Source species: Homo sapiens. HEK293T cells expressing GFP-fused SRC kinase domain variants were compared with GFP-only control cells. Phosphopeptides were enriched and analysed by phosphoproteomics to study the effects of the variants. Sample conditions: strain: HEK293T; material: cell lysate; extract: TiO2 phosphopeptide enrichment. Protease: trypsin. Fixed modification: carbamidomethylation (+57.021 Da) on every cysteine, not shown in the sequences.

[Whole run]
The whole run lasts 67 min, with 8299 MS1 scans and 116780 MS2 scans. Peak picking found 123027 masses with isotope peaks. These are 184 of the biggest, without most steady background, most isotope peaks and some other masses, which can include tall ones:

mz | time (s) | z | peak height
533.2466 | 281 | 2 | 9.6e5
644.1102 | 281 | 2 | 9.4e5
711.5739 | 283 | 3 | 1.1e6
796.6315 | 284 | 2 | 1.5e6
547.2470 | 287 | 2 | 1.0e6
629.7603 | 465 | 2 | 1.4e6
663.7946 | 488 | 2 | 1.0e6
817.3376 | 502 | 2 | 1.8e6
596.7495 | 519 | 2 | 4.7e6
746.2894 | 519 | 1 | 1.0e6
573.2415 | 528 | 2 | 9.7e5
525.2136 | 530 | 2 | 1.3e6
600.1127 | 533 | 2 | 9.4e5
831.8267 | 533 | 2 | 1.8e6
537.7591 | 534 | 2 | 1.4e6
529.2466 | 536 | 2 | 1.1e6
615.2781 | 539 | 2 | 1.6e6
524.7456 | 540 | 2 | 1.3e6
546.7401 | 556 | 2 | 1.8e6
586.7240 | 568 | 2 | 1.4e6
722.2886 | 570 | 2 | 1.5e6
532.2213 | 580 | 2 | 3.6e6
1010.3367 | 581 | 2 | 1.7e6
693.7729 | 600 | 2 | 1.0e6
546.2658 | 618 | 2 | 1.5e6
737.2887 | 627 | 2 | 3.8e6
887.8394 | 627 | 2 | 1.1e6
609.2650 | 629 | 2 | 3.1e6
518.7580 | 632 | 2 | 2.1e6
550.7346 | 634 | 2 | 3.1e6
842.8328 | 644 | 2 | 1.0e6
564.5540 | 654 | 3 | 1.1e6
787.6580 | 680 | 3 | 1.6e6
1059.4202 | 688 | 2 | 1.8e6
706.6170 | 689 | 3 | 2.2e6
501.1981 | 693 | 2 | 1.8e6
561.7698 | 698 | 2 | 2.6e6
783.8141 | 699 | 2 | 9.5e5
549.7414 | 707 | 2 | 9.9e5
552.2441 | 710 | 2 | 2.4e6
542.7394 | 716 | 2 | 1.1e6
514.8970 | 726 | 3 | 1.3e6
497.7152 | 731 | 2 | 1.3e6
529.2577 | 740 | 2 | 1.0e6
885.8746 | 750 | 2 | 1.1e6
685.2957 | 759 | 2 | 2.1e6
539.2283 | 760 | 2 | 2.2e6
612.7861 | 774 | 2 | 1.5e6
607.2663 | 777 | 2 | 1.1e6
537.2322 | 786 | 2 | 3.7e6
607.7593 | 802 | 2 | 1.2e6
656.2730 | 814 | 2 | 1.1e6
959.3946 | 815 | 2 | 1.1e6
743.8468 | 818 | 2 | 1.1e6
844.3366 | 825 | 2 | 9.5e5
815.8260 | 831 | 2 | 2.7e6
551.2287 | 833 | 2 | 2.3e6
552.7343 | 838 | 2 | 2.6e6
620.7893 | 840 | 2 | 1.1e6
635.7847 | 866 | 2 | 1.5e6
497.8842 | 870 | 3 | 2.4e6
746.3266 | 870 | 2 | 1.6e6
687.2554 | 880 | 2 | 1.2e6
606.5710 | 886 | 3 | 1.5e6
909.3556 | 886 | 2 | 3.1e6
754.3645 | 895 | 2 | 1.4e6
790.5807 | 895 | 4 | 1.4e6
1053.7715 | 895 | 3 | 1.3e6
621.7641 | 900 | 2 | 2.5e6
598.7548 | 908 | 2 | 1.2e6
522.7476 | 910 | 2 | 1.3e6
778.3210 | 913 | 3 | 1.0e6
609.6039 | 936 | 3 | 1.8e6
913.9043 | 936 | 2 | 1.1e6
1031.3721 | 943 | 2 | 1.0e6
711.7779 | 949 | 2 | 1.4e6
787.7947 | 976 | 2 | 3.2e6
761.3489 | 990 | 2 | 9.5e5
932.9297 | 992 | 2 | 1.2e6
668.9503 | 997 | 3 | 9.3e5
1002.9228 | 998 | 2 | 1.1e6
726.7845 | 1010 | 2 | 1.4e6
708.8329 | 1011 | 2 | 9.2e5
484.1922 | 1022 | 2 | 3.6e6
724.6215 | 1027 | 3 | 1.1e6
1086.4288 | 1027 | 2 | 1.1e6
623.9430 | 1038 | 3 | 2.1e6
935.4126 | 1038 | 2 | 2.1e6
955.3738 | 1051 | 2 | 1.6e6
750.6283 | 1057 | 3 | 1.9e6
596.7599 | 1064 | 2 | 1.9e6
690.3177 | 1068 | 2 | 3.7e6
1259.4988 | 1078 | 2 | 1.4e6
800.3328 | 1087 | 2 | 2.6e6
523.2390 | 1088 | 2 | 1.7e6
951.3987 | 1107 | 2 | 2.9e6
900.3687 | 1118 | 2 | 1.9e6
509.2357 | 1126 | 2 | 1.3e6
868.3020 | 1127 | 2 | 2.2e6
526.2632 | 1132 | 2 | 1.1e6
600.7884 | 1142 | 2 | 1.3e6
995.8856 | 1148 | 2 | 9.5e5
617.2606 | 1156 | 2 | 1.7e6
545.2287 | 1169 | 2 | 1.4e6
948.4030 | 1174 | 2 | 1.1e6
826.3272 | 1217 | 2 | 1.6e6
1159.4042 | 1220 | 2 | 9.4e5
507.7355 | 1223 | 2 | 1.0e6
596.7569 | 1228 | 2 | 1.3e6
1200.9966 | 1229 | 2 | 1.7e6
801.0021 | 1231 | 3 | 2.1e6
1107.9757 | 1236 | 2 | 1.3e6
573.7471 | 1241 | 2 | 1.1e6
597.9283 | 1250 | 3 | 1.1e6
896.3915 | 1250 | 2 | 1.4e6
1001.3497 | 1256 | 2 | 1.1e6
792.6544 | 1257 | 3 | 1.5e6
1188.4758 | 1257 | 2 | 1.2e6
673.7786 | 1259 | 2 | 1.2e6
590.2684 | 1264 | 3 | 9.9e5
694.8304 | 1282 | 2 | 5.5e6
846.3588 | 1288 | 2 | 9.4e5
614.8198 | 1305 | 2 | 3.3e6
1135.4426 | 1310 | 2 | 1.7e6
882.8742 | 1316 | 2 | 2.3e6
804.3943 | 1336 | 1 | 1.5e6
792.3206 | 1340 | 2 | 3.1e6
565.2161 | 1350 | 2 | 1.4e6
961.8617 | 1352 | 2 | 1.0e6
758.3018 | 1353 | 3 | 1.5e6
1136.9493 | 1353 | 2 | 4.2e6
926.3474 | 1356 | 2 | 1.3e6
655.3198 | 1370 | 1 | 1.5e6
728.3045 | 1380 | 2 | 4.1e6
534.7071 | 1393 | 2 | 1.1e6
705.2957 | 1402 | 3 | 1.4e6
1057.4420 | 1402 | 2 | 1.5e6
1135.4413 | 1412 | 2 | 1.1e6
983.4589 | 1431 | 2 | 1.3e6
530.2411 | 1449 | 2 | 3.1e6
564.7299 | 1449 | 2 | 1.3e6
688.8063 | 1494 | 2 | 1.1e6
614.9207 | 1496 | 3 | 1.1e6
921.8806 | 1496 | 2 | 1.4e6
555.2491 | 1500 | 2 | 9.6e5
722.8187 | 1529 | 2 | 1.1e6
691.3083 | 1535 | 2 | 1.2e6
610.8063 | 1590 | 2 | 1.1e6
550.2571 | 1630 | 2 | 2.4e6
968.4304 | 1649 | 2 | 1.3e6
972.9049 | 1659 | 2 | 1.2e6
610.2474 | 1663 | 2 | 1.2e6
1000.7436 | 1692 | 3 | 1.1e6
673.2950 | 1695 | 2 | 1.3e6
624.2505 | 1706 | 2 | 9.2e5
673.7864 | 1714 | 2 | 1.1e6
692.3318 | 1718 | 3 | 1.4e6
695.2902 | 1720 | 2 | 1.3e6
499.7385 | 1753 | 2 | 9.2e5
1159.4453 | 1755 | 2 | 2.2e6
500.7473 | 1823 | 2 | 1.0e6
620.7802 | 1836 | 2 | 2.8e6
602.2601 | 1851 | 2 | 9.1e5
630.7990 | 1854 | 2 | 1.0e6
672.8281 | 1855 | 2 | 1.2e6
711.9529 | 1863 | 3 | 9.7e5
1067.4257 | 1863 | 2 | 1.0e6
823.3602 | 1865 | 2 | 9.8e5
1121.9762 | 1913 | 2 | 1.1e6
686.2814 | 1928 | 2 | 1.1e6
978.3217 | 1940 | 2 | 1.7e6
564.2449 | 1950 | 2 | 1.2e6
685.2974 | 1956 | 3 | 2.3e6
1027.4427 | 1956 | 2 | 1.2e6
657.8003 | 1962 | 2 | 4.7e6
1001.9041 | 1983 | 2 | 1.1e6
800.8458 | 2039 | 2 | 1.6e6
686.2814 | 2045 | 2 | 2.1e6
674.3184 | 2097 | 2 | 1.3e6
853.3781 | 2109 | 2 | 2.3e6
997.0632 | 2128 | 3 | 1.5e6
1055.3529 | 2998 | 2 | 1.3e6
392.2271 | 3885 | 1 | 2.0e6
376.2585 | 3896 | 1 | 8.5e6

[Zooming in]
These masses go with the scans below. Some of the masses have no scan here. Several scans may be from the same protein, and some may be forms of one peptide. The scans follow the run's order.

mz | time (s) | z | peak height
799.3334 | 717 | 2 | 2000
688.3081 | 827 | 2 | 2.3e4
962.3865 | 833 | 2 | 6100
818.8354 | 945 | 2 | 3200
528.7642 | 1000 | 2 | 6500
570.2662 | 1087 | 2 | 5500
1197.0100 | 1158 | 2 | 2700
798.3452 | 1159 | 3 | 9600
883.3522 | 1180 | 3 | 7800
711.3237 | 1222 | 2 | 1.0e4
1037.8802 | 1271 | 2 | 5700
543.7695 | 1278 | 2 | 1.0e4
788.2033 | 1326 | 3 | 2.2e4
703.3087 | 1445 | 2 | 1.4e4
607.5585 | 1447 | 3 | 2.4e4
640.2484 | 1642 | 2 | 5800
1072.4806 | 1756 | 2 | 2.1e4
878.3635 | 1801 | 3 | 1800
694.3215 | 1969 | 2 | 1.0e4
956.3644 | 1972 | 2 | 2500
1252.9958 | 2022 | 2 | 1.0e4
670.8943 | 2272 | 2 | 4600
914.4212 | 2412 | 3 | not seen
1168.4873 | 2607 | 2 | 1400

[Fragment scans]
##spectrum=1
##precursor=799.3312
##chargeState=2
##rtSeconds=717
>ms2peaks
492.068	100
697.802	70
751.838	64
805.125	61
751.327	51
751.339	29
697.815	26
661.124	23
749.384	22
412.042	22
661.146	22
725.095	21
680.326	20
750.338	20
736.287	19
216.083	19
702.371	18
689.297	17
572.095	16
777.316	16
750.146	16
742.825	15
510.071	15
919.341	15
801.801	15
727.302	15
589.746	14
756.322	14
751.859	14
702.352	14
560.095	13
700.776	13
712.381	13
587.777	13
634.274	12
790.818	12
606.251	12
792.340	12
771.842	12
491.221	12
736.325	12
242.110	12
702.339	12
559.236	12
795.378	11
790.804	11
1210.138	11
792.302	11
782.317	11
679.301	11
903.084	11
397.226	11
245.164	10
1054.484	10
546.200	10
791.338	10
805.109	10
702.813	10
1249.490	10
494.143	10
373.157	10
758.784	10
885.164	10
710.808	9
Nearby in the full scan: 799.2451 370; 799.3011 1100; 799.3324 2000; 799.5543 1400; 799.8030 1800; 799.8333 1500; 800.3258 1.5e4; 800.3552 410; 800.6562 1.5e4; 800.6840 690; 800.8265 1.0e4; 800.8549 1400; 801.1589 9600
Explained peaks: 242.11 b3-18, 546.20 y3, 680.33 b6, 750.34 precursor-98^2+, 790.82 precursor-17^2+
Best candidate: SATEYKNEEY[+79.9663]QR
Reliability: tentative
Other possibilities: S[+79.9663]ATEYKNEEYQR - speculative; SATEY[+79.9663]KNEEYQR - speculative
The peaks do not settle the modification site.
Source protein: YTH domain-containing protein 1 (YTHDC1, Q96MU7), if the peptide is right

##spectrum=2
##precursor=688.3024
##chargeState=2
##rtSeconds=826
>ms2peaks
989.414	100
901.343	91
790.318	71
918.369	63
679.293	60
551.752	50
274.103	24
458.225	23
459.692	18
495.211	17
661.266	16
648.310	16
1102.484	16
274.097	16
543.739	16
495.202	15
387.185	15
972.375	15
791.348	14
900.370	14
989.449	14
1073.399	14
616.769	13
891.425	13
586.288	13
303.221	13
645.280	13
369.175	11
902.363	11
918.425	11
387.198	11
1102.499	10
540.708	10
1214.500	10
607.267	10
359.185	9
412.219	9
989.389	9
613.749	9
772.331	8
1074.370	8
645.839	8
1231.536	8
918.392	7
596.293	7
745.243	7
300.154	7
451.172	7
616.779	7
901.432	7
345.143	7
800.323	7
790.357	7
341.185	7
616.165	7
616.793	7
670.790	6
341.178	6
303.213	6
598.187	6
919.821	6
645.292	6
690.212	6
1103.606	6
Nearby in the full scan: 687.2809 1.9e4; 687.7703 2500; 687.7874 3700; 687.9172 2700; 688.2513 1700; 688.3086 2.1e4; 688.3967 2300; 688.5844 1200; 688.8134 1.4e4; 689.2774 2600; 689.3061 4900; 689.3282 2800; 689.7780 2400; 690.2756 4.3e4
Explained peaks: 274.10 b3, 300.15 GEL internal, 303.21 y2, 369.18 b4-18, 387.19 b4, 451.17 y6-17^2+, 458.23 b5, 459.69 y6^2+, 495.21 y7^2+, 551.75 y8^2+, 586.29 b6, 607.27 y9-18^2+, 616.17 QEY[+79.9663]D internal, 661.27 y4, 679.29 precursor-18^2+, 790.32 y5, 900.37 y6-18, 901.34 y6-17, 918.37 y6, 972.38 y7-17, 989.41 y7, 1073.40 b9, 1102.50 y8, 1214.50 y9-17, 1231.54 y9
Best candidate: SGELAQEY[+79.9663]DKR
Reliability: firm
Other possibilities: none found
Source protein: Structural maintenance of chromosomes protein 1A (SMC1A, Q14683)

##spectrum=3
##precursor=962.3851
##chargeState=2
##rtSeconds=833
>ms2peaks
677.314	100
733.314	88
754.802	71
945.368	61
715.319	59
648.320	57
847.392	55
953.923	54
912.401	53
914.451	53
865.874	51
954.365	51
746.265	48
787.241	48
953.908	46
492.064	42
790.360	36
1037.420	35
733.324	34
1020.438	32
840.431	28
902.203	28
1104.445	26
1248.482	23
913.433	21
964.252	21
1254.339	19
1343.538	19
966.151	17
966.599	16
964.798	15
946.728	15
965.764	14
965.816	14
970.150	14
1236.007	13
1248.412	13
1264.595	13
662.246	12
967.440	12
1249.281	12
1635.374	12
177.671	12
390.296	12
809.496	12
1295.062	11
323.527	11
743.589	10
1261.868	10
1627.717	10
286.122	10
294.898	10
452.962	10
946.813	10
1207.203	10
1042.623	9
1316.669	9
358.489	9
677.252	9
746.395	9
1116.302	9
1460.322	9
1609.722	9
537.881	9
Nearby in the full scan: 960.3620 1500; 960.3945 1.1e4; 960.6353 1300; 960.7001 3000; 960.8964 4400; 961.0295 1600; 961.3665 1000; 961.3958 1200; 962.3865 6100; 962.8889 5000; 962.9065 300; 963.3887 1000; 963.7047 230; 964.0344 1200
Explained peaks: 715.32 b7-18, 733.32 b7, 790.36 b8, 1248.48 y14, 1343.54 y15-18
Best candidate: [-17.0265]-QHGEQLGGGGSGGGGY[+79.9663]NNSK
Reliability: tentative
Other possibilities: none found
Source protein: Pumilio homolog 1 (PUM1, Q14671), if the peptide is right

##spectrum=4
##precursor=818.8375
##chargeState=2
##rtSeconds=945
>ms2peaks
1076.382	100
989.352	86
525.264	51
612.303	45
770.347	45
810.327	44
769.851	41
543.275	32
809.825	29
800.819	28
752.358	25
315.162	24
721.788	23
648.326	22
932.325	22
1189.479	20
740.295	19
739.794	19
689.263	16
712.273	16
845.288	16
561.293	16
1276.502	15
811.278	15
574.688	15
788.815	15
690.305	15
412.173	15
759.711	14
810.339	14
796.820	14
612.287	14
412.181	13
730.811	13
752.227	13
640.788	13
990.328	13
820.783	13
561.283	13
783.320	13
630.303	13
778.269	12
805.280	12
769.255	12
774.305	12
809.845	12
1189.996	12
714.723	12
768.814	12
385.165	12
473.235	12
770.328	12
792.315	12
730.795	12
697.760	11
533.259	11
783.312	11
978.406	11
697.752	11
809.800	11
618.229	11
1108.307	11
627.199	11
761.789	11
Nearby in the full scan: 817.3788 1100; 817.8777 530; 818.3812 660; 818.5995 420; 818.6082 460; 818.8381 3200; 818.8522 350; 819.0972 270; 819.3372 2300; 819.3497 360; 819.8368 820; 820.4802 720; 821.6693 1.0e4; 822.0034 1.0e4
Explained peaks: 315.16 y3-18, 543.28 b6-18, 561.29 b6, 630.30 b7-18, 648.33 b7, 689.26 y13^2+, 730.80 y14-18^2+, 739.79 y14^2+, 740.30 y14^2+ iso1, 769.85 precursor-98^2+, 770.35 precursor-98^2+ iso1, 774.31 y15-18^2+, 783.31 y15^2+, 809.83 precursor-18^2+, 810.33 precursor-17^2+, 845.29 y7, 932.33 y8, 978.41 y10-98, 989.35 y9, 1076.38 y10, 1189.48 y11, 1276.50 y12
Best candidate: ASTTSLSGSDS[+79.9663]ETEGK
Reliability: tentative
Other possibilities: ASTTSLSGSDSET[+79.9663]EGK - speculative
The peaks do not settle the modification site.
Source protein: Cap-specific mRNA (nucleoside-2'-O-)-methyltransferase 1 (CMTR1, Q8N1G2)

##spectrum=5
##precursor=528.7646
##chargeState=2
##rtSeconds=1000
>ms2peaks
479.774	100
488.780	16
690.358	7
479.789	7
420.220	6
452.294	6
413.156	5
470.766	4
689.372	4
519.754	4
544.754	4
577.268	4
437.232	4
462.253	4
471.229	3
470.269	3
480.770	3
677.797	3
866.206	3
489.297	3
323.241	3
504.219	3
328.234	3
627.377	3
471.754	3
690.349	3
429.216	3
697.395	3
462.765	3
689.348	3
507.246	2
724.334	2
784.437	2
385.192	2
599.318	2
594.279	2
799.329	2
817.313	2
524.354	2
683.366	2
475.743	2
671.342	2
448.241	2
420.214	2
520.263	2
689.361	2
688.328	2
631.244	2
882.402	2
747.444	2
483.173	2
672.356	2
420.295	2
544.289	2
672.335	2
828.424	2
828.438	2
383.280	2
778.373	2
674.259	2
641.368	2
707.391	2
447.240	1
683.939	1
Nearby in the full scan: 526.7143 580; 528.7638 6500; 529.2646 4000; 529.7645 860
Explained peaks: 383.28 b3, 420.22 y4, 452.29 b4-98, 479.77 precursor-98^2+, 507.25 y5, 519.75 precursor-18^2+, 674.26 y6, 689.36 y7-98, 697.40 b7-98, 724.33 b6, 784.44 b8-98, 882.40 b8
Best candidate: IRLS[+79.9663]SSASR
Reliability: good
Other possibilities: none found
Source protein: YTH domain-containing protein 1 (YTHDC1, Q96MU7)

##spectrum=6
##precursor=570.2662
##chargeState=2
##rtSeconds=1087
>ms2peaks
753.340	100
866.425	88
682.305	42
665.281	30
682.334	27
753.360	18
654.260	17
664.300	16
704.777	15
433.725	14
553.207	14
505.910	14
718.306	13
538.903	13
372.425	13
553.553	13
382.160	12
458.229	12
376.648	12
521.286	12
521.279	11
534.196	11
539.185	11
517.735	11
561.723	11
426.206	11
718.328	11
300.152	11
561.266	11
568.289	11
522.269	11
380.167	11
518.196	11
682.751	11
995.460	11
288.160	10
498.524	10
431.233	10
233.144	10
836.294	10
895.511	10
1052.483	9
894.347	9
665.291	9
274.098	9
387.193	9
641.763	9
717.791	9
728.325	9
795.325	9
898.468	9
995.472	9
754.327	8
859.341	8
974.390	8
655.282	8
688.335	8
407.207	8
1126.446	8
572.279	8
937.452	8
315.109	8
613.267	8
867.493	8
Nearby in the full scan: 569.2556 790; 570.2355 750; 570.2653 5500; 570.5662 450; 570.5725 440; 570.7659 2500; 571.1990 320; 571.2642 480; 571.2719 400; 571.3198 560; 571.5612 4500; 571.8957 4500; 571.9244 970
Against scan 2, this peptide measures about 236.07 Da lighter. Recurring here: scan 2's b3, b4 and b5. Moved by the same mass: scan 2's y6 to 682.31 (y5 here), y7 to 753.34 (y6 here), y8 to 866.43 (y7 here), y9 to 995.47 (y8 here).
Explained peaks: 274.10 b3, 387.19 b4, 458.23 b5, 517.74 y9-18^2+, 561.27 precursor-18^2+, 664.30 y5-18, 665.28 y5-17, 682.31 y5, 753.34 y6, 866.43 y7, 995.47 y8, 1052.48 y9
Best candidate: SGELAQEYDK
Reliability: firm
Other possibilities: none found
Source protein: Structural maintenance of chromosomes protein 1A (SMC1A, Q14683)

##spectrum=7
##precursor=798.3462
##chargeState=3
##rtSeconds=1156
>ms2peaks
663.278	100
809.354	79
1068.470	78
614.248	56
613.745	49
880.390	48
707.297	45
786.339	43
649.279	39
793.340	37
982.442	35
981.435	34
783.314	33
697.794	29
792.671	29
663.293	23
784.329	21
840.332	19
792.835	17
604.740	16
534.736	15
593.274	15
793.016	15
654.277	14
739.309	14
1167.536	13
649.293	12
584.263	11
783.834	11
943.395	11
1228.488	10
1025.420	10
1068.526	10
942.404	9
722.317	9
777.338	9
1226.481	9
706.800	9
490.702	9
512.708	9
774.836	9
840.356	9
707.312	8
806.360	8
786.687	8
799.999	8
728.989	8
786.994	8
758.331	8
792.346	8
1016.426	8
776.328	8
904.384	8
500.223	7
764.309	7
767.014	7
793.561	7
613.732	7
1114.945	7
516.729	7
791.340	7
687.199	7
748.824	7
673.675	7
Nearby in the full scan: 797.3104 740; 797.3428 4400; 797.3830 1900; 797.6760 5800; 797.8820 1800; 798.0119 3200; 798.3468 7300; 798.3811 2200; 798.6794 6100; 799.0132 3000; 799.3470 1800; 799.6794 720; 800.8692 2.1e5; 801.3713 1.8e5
Explained peaks: 512.71 b10^2+, 534.74 y10^2+, 584.26 y11^2+, 593.27 y5, 604.74 b12-18^2+, 613.75 b12^2+, 614.25 b12^2+ iso1, 654.28 b13-18^2+, 663.28 b13^2+, 697.79 b14-18^2+, 706.80 b14^2+, 722.32 y6, 777.34 y15^2+, 783.31 b7, 783.83 b16-18^2+, 784.33 b16-17^2+, 791.34 y7-18, 792.35 precursor-18^3+, 792.67 precursor-17^3+, 792.84 b16^2+, 809.35 y7, 840.33 b8, 880.39 y8, 942.40 b19-18^2+, 981.44 y9, 982.44 y9 iso1, 1068.47 y10, 1114.95 b22-18^2+, 1167.54 y11, 1226.48 b12
Best candidate: RTGGPAY[+79.9663]GPSSDVSTASETESEK
Reliability: good
Other possibilities: none found
Source protein: RNA-binding protein FXR2 (FXR2, P51116)

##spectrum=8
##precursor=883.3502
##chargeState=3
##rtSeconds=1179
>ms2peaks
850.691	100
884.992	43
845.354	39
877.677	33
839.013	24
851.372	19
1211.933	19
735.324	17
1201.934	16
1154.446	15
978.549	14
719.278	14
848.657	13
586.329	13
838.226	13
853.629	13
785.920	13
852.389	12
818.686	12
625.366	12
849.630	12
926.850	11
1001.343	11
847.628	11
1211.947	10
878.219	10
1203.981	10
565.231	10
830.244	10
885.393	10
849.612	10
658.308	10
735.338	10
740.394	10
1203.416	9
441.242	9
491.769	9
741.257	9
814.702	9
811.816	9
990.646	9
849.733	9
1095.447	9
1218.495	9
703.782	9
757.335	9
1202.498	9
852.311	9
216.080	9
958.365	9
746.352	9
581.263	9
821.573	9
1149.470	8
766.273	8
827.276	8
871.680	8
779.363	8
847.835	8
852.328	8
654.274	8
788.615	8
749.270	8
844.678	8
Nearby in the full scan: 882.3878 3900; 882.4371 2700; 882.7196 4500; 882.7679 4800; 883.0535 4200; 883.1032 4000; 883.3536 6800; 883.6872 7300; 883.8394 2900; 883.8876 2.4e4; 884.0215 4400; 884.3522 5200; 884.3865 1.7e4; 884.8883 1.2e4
Explained peaks: 565.23 y9^2+, 625.37 b6, 654.27 b12-98^2+, 749.27 y12^2+, 850.69 precursor-98^3+, 852.33 b15-98^2+, 877.68 precursor-17^3+, 1095.45 b19-98^2+, 1154.45 y19^2+, 1201.93 b20^2+, 1202.50 b21-98^2+, 1203.42 y20-17^2+, 1211.95 y20^2+
Best candidate: KPDGVKES[+79.9663]TESS[+79.9663]NTT[+79.9663]IEDEDVK
Reliability: speculative
Other possibilities: KPDGVKESTES[+79.9663]S[+79.9663]NTT[+79.9663]IEDEDVK - speculative; KPDGVKES[+79.9663]TESS[+79.9663]NT[+79.9663]TIEDEDVK - speculative; KPDGVKESTES[+79.9663]S[+79.9663]NT[+79.9663]TIEDEDVK - speculative
The peaks do not settle the modification site.
Source protein: Calcium/calmodulin-dependent protein kinase type II subunit delta (CAMK2D, Q13557), if the peptide is right

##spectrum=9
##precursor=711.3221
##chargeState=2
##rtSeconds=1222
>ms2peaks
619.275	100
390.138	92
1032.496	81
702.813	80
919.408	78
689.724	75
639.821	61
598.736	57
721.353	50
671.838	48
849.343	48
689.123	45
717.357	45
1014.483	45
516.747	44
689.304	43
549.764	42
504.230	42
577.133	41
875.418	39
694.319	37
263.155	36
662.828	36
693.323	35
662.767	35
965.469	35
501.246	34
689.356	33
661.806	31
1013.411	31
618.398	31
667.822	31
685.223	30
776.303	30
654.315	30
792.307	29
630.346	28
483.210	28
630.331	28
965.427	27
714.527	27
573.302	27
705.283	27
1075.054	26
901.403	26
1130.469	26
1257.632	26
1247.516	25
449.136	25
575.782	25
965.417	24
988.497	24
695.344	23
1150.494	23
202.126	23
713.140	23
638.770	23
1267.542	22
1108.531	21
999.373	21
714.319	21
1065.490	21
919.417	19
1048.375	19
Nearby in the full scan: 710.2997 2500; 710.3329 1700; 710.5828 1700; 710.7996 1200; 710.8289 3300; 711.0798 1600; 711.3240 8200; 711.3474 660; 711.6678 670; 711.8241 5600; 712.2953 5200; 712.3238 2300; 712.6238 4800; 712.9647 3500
Explained peaks: 390.14 y2, 516.75 b10^2+, 573.30 b5, 630.33 b6, 689.36 a7, 702.81 precursor-17^2+, 705.28 y5, 717.36 b7, 792.31 y6, 849.34 y7, 901.40 b9-18, 919.41 b9, 1014.48 b10-18, 1032.50 b10, 1150.49 y10, 1247.52 y11-18
Best candidate: RDSLTGSSDLY[+79.9663]K
Reliability: firm
Other possibilities: none found
Source protein: Pumilio homolog 1 (PUM1, Q14671)

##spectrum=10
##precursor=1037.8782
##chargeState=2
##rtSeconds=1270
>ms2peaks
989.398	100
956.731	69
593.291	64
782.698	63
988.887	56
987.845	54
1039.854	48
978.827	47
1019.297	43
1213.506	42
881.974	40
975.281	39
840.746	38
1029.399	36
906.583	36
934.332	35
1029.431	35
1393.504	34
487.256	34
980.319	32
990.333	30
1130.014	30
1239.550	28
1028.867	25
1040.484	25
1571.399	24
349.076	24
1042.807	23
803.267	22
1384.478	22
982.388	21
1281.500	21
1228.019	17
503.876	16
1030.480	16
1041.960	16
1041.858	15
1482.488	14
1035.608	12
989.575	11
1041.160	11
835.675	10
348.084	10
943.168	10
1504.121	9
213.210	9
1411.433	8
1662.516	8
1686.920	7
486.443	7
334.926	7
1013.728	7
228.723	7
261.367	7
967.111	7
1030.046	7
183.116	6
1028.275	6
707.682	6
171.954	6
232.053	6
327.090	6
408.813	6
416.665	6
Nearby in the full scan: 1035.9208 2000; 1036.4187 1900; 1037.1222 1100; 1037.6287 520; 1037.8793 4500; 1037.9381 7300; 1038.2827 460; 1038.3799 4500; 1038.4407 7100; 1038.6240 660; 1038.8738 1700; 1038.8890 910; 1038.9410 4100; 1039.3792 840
Explained peaks: 593.29 y5, 988.89 precursor-98^2+, 1028.87 precursor-18^2+, 1384.48 b12-98, 1393.50 y11, 1482.49 b12
Best candidate: KS[+79.9663]PSSDSWT[+79.9663]CADTSTER
Reliability: speculative
Other possibilities: KS[+79.9663]PSSDS[+79.9663]WTCADTSTER - speculative; KSPSS[+79.9663]DSWT[+79.9663]CADTSTER - speculative; KSPS[+79.9663]SDSWT[+79.9663]CADTSTER - speculative
The peaks do not settle the modification site.
Source protein: ADP-ribosylation factor GTPase-activating protein 1 (ARFGAP1, Q8N6T3), if the peptide is right

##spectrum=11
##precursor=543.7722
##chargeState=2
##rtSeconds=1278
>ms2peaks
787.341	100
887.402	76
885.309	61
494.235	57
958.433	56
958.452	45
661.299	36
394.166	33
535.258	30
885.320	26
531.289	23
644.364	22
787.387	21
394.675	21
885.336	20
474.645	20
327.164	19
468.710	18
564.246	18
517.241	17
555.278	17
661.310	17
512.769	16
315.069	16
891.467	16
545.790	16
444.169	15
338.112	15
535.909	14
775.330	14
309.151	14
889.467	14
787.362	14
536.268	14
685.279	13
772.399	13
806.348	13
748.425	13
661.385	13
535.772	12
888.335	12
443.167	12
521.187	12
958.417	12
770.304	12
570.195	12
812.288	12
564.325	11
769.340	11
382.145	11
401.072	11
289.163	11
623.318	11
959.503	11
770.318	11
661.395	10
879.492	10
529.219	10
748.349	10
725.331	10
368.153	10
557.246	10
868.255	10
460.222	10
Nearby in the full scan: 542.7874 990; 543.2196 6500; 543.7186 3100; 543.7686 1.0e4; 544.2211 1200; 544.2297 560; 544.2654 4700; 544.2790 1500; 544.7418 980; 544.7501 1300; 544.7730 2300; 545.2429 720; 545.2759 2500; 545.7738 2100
Explained peaks: 289.16 y2, 443.17 b3, 531.29 y4, 535.26 precursor-17^2+, 644.36 y5, 887.40 y6, 958.43 y7
Best candidate: KAY[+79.9663]IEINR
Reliability: firm
Other possibilities: none found
Source protein: Zinc finger protein 638 (ZNF638, Q14966)

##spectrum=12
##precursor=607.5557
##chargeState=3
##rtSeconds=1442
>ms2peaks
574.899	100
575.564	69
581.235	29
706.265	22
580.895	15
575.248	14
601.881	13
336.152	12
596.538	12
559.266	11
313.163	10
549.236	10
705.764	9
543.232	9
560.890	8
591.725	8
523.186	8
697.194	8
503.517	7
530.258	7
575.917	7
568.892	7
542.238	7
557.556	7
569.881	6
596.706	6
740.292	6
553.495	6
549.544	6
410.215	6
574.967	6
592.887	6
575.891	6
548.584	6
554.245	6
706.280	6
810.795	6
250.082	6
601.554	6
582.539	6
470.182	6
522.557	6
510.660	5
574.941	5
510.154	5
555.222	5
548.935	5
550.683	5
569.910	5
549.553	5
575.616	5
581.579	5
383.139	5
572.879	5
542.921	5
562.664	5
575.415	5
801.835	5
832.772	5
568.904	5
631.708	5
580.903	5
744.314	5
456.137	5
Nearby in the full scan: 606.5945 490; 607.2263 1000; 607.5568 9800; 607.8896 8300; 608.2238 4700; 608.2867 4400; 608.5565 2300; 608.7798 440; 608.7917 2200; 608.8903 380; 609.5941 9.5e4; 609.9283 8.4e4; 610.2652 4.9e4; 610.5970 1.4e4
Explained peaks: 313.16 b3-98, 336.15 y4^2+, 383.14 a3, 410.22 b4-98, 510.15 b7^2+, 510.66 b7^2+ iso1, 523.19 y6^2+, 574.90 precursor-98^3+, 591.73 y7^2+, 601.55 precursor-18^3+, 601.88 precursor-17^3+, 697.19 b9^2+, 705.76 y9^2+
Best candidate: SRS[+79.9663]PMHY[+79.9663]MY[+79.9663]RPR
Reliability: tentative
Other possibilities: S[+79.9663]RSPMHY[+79.9663]MY[+79.9663]RPR - speculative
The peaks do not settle the modification site.
Source protein: Zinc finger protein 638 (ZNF638, Q14966), if the peptide is right

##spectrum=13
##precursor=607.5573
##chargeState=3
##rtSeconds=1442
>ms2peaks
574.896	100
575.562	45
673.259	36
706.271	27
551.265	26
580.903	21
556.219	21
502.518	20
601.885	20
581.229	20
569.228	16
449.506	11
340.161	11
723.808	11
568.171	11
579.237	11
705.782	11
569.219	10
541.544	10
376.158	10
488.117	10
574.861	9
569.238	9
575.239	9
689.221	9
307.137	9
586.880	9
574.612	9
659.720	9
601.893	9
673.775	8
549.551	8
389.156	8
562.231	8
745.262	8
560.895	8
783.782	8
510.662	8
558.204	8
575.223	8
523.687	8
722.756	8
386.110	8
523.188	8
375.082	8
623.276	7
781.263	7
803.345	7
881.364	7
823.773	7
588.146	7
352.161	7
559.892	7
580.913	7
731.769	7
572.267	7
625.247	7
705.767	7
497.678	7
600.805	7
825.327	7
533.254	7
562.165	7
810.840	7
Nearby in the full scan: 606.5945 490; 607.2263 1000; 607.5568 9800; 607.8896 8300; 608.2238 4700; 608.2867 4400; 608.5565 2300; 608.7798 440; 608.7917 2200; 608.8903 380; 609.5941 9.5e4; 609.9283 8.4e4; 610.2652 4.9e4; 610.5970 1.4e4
Explained peaks: 523.19 y6^2+, 523.69 y6^2+ iso1, 574.90 precursor-98^3+, 601.89 precursor-17^3+, 705.77 y9^2+, 823.77 b11^2+
Best candidate: SRS[+79.9663]PMHY[+79.9663]MY[+79.9663]RPR
Reliability: speculative
Other possibilities: S[+79.9663]RSPMHY[+79.9663]MY[+79.9663]RPR - speculative
The peaks do not settle the modification site.
Source protein: Zinc finger protein 638 (ZNF638, Q14966), if the peptide is right

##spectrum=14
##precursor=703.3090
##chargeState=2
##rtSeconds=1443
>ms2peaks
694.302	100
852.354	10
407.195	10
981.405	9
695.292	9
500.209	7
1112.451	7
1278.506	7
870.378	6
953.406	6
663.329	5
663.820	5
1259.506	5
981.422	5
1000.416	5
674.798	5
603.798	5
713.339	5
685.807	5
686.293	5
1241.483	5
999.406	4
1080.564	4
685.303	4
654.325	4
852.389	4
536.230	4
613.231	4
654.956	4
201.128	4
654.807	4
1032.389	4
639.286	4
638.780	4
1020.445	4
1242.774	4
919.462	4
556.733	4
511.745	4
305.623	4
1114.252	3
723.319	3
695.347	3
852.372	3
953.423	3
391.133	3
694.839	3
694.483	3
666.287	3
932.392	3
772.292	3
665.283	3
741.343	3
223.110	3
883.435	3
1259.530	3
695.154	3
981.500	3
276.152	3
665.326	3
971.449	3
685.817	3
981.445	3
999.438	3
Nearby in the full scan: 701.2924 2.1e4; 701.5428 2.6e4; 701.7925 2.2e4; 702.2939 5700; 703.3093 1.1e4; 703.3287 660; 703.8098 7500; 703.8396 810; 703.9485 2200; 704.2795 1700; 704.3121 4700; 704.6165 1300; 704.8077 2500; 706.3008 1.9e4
Explained peaks: 276.15 y2, 407.20 y3, 500.21 b7^2+, 536.23 y4, 556.73 b8-18^2+, 638.78 y9^2+, 639.29 y9^2+ iso1, 654.33 precursor-98^2+, 665.28 y5, 694.30 precursor-18^2+, 713.34 a5, 723.32 b5-18, 741.34 b5, 852.37 b6-18, 870.38 b6, 981.41 b7-18, 999.41 b7, 1000.42 b7 iso1, 1112.45 b8-18, 1241.48 b9-18, 1259.51 b9, 1259.53 y9-17
Best candidate: EVY[+79.9663]RLEEMEK
Reliability: firm
Other possibilities: none found
Source protein: Cap-specific mRNA (nucleoside-2'-O-)-methyltransferase 1 (CMTR1, Q8N1G2)

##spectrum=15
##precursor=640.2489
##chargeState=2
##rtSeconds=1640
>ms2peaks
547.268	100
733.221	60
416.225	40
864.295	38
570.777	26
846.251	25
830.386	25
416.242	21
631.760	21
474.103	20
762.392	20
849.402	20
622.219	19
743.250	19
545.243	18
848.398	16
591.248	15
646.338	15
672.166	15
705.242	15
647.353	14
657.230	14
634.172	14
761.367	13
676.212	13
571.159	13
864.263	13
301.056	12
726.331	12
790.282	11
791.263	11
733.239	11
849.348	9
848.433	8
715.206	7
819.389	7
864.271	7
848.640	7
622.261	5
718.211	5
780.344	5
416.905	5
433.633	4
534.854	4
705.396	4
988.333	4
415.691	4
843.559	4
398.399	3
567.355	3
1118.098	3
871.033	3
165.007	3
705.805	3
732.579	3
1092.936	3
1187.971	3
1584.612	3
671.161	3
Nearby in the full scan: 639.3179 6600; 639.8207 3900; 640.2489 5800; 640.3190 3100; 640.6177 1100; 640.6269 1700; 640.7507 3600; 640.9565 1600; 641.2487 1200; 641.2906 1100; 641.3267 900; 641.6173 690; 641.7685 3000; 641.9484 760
Explained peaks: 301.06 b2, 415.69 y8-18^2+, 416.23 y4, 547.27 y5, 591.25 precursor-98^2+, 646.34 y6, 715.21 b6-18, 733.22 b6, 761.37 y7, 830.39 y8-18, 846.25 b7-18, 848.40 y8, 864.26 b7
Best candidate: Y[+79.9663]GMSDVMPSGR
Reliability: firm
Other possibilities: none found
Source protein: Pumilio homolog 1 (PUM1, Q14671)

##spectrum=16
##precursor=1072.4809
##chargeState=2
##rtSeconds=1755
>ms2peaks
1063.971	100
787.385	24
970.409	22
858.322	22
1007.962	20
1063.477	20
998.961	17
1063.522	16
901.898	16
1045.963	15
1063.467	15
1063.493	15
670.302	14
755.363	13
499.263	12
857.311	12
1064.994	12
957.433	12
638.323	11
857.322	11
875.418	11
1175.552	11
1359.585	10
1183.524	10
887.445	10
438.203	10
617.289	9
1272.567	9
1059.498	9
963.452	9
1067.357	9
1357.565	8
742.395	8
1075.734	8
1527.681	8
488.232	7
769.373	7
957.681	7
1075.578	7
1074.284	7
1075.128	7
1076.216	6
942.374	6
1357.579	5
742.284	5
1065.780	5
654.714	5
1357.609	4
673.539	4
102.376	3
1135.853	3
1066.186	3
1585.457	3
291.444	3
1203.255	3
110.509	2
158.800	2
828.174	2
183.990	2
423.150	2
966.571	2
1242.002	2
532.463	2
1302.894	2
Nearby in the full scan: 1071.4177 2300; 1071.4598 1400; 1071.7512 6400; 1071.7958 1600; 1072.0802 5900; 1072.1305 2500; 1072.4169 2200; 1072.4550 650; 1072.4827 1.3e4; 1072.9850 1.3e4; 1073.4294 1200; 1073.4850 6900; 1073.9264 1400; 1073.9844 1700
Explained peaks: 488.23 b5, 499.26 y5, 617.29 b6, 670.30 b7-18, 742.28 y6, 769.37 b8-18, 787.39 b8, 857.32 y7, 957.43 y18^2+, 970.41 y8, 998.96 y19-18^2+, 1007.96 y19^2+, 1063.48 precursor-18^2+, 1063.97 precursor-17^2+, 1183.52 y10, 1357.58 y12, 1527.68 y14
Best candidate: ETLGSEAVSSNVIDY[+79.9663]GHASK
Reliability: firm
Other possibilities: none found
Source protein: Zinc finger protein 638 (ZNF638, Q14966)

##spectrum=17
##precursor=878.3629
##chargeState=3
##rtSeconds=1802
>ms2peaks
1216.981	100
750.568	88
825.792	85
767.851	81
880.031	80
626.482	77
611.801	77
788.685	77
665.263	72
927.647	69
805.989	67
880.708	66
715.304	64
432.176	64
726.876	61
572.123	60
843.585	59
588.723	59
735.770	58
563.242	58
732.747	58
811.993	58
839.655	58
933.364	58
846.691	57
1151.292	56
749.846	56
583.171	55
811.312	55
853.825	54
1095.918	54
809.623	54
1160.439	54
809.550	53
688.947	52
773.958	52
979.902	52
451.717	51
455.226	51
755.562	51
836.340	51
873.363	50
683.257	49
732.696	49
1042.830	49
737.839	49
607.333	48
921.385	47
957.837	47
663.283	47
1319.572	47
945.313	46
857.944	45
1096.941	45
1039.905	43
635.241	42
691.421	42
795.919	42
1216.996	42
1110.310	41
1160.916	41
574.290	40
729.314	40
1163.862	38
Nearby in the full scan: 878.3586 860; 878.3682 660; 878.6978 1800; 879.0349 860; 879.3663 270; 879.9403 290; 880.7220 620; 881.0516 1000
Explained peaks: 432.18 y6^2+, 773.96 y19^3+, 853.83 y14^2+, 1095.92 y18^2+, 1160.44 y19^2+, 1216.98 y20^2+
Best candidate: TVIEYYSASNGEPDEDAY[+79.9663]DMRK
Reliability: tentative
Other possibilities: none found
Source protein: N-alpha-acetyltransferase 20 (NAA20, P61599), if the peptide is right

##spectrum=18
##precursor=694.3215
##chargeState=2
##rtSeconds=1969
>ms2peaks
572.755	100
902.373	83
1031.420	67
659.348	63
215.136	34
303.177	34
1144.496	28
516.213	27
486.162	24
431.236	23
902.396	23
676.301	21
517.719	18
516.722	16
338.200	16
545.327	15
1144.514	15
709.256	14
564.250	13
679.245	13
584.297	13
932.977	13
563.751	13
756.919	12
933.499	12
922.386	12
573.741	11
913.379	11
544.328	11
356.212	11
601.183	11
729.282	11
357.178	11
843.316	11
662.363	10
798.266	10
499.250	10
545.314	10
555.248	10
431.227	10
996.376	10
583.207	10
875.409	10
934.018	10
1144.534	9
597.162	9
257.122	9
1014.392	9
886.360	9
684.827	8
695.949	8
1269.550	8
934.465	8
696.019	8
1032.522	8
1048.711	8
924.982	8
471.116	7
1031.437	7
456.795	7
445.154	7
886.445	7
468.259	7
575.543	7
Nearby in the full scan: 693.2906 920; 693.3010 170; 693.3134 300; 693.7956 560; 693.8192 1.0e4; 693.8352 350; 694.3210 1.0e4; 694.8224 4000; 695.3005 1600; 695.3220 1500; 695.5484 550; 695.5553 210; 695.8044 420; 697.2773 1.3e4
Explained peaks: -
Best candidate: unknown

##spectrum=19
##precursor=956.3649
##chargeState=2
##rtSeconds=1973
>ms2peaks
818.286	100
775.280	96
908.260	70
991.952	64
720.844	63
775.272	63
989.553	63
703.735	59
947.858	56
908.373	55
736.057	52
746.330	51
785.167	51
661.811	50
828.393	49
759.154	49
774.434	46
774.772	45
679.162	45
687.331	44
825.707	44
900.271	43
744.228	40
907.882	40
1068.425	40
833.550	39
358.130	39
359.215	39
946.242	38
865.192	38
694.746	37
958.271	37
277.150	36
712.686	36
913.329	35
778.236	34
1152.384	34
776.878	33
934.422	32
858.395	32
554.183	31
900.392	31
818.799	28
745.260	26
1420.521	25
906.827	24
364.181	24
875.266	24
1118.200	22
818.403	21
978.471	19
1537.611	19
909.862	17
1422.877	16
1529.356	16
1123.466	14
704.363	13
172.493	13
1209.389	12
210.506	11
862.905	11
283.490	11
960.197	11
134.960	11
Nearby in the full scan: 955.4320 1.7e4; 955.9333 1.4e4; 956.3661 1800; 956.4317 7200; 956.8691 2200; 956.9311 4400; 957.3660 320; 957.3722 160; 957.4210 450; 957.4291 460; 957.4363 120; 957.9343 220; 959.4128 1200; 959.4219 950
Explained peaks: 277.15 b2, 364.18 b3, 774.77 y13^2+, 775.27 y13^2+ iso1, 818.29 y14^2+, 913.33 y7, 947.86 precursor-17^2+, 1068.43 b10-18, 1537.61 y14-98
Best candidate: YLSPGWGS[+79.9663]ASEEEPS[+79.9663]R
Reliability: tentative
Other possibilities: YLSPGWGS[+79.9663]AS[+79.9663]EEEPSR - speculative
The peaks do not settle the modification site.
Source protein: La-related protein 6 (LARP6, Q9BRS8), if the peptide is right

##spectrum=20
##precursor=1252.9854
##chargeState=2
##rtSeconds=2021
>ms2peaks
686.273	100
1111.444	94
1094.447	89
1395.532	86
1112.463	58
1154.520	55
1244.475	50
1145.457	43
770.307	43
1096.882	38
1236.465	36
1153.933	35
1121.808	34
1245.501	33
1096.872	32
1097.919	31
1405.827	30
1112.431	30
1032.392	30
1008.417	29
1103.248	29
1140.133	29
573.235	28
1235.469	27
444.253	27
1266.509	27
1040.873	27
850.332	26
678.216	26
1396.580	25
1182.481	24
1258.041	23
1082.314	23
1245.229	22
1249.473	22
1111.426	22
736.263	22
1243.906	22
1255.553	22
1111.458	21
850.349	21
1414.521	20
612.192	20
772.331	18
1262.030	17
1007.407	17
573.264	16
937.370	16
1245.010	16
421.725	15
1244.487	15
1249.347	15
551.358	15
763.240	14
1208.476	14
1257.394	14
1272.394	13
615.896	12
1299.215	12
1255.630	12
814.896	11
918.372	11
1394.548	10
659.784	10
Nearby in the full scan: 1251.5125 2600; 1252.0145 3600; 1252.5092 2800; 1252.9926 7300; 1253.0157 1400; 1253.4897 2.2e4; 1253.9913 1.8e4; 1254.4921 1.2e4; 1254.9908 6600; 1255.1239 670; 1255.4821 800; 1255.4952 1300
Explained peaks: 686.27 b5, 770.31 y6, 918.37 b7-18, 1007.41 b8, 1094.45 b9, 1111.44 y9, 1208.48 b10, 1244.48 precursor-17^2+, 1394.55 b12
Best candidate: TVIEY[+79.9663]YSASNGEPDEDAYDMR
Reliability: good
Other possibilities: TVIEYY[+79.9663]SASNGEPDEDAYDMR - speculative
The peaks do not settle the modification site.
Source protein: N-alpha-acetyltransferase 20 (NAA20, P61599)

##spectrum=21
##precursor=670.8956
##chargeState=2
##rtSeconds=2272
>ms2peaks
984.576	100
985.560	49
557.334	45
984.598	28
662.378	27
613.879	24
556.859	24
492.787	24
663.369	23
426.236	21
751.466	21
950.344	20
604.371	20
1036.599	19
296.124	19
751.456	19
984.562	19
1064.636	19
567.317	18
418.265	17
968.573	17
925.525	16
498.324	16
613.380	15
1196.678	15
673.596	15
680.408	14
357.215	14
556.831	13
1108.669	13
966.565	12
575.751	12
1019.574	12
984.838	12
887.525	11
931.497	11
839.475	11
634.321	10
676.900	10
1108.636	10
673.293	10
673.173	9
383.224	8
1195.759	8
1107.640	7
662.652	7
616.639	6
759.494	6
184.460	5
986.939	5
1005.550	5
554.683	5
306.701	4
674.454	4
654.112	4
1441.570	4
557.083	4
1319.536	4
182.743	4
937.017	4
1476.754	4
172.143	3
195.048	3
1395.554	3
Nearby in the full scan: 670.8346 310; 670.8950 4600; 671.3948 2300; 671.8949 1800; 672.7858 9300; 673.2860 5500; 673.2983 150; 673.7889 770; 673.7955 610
Explained peaks: 357.22 b3, 418.27 y4, 492.79 y9^2+, 556.83 y10^2+, 567.32 PENLL internal, 604.37 y11-18^2+, 613.38 y11^2+, 662.38 precursor-17^2+, 887.53 y8, 966.57 y9-18, 984.58 y9, 1019.57 b9-17, 1036.60 b9, 1107.64 b10
Best candidate: DLKPENLLLASK
Reliability: firm
Other possibilities: none found
Source protein: Calcium/calmodulin-dependent protein kinase type II subunit delta (CAMK2D, Q13557) (or a close relative)

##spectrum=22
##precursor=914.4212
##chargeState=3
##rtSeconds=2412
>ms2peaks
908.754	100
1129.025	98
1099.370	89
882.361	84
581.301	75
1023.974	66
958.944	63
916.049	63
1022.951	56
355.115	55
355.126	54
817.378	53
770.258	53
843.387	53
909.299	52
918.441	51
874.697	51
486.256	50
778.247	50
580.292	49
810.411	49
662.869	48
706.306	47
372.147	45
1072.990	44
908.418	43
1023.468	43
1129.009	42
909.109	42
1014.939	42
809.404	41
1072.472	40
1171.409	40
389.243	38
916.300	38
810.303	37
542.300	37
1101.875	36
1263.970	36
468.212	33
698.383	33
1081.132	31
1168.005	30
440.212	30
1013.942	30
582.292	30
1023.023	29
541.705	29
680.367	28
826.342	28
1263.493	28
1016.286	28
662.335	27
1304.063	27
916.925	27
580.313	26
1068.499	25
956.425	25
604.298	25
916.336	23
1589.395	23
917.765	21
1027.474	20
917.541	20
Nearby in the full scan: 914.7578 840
Explained peaks: 355.13 b3-17, 372.15 b3, 389.24 y3, 468.21 b4-17, 486.26 y4-18, 580.31 b5-18, 581.30 b5-17, 680.37 b6-17, 809.40 b7-17, 843.39 y13-18^2+, 908.42 precursor-18^3+, 908.75 precursor-17^3+, 1013.94 y16-18^2+, 1022.95 y16^2+, 1072.47 y17^2+, 1129.03 y18^2+, 1168.01 b19-18^2+
Best candidate: QENILVEPDTDEQRDY[+79.9663]VIDLEK
Reliability: tentative
Other possibilities: none found
Source protein: DNA replication complex GINS protein SLD5 (GINS4, Q9BRT9), if the peptide is right

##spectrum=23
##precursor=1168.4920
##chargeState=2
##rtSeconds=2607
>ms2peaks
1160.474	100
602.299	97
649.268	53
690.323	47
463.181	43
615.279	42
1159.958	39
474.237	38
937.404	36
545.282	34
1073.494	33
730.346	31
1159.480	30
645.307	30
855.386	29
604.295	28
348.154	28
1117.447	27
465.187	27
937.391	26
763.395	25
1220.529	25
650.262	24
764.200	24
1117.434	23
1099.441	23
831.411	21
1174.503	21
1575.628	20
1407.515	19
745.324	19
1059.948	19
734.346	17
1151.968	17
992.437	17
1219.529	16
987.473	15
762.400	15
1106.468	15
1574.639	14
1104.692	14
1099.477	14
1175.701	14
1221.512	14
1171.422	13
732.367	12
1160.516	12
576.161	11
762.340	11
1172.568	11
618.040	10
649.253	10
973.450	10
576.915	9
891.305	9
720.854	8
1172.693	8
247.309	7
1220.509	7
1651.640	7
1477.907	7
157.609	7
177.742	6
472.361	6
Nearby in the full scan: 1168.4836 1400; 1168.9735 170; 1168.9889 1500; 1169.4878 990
Explained peaks: 348.15 b3, 463.18 b4, 474.24 y4, 545.28 y5, 602.30 y6, 649.27 b5, 730.35 y7, 734.35 a6, 762.34 b6, 937.39 y16^2+, 1099.44 y10-18, 1117.45 y10, 1159.48 precursor-18^2+, 1159.96 precursor-17^2+, 1219.53 b10, 1574.64 y14
Best candidate: AFEDWLNDDLGSY[+79.9663]QGAQGNR
Reliability: tentative
Other possibilities: AFEDWLNDDLGS[+79.9663]YQGAQGNR - speculative
The peaks do not settle the modification site.
Source protein: ADP-ribosylation factor GTPase-activating protein 1 (ARFGAP1, Q8N6T3)

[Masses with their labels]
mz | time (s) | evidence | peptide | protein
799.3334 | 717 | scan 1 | SATEYKNEEY[+79.9663]QR (only a guess) | YTHDC1, if the peptide is right
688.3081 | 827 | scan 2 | SGELAQEY[+79.9663]DKR | SMC1A
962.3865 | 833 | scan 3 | [-17.0265]-QHGEQLGGGGSGGGGY[+79.9663]NNSK (uncertain) | PUM1, if the peptide is right
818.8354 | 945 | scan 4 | ASTTSLSGSDS[+79.9663]ETEGK (site uncertain) | CMTR1
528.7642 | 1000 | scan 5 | IRLS[+79.9663]SSASR | YTHDC1
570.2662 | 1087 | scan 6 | SGELAQEYDK | SMC1A
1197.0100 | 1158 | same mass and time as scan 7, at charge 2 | RTGGPAY[+79.9663]GPSSDVSTASETESEK | FXR2
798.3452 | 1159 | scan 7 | RTGGPAY[+79.9663]GPSSDVSTASETESEK | FXR2
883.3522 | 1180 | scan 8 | KPDGVKES[+79.9663]TESS[+79.9663]NTT[+79.9663]IEDEDVK (only a guess) | CAMK2D, if the peptide is right
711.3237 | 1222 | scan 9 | RDSLTGSSDLY[+79.9663]K | PUM1
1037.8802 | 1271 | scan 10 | KS[+79.9663]PSSDSWT[+79.9663]CADTSTER (only a guess) | ARFGAP1, if the peptide is right
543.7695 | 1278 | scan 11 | KAY[+79.9663]IEINR | ZNF638
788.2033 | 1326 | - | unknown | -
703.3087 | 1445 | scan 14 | EVY[+79.9663]RLEEMEK | CMTR1
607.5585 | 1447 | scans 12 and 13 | SRS[+79.9663]PMHY[+79.9663]MY[+79.9663]RPR (only a guess) | ZNF638, if the peptide is right
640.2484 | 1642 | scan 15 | Y[+79.9663]GMSDVMPSGR | PUM1
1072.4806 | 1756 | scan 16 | ETLGSEAVSSNVIDY[+79.9663]GHASK | ZNF638
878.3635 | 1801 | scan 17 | TVIEYYSASNGEPDEDAY[+79.9663]DMRK (uncertain) | NAA20, if the peptide is right
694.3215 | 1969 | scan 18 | unknown | -
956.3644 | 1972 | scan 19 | YLSPGWGS[+79.9663]ASEEEPS[+79.9663]R (only a guess) | LARP6, if the peptide is right
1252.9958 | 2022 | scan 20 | TVIEY[+79.9663]YSASNGEPDEDAYDMR (site uncertain) | NAA20
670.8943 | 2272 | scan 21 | DLKPENLLLASK | CAMK2D (or a close relative)
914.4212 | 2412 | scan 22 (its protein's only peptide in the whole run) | QENILVEPDTDEQRDY[+79.9663]VIDLEK (uncertain) | GINS4, if the peptide is right (rests on one peptide)
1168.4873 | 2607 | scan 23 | AFEDWLNDDLGSY[+79.9663]QGAQGNR (site uncertain) | ARFGAP1

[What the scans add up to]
- Scans 2 and 6: 2 peptides of Structural maintenance of chromosomes protein 1A (SMC1A, Q14683). These scans cover residues 161-171 of its 1233 residues.
- Scans 4 and 14: 2 peptides of Cap-specific mRNA (nucleoside-2'-O-)-methyltransferase 1 (CMTR1, Q8N1G2). These scans cover residues 45-60 and 705-714 of its 835 residues.
- Scans 9 and 15: 2 peptides of Pumilio homolog 1 (PUM1, Q14671). These scans cover residues 707-718 and 819-829 of its 1186 residues. Scan 3 may belong here too.
- Scans 11 and 16: 2 peptides of Zinc finger protein 638 (ZNF638, Q14966). These scans cover residues 197-216 and 943-950 of its 1978 residues. Scans 12 and 13 may belong here too.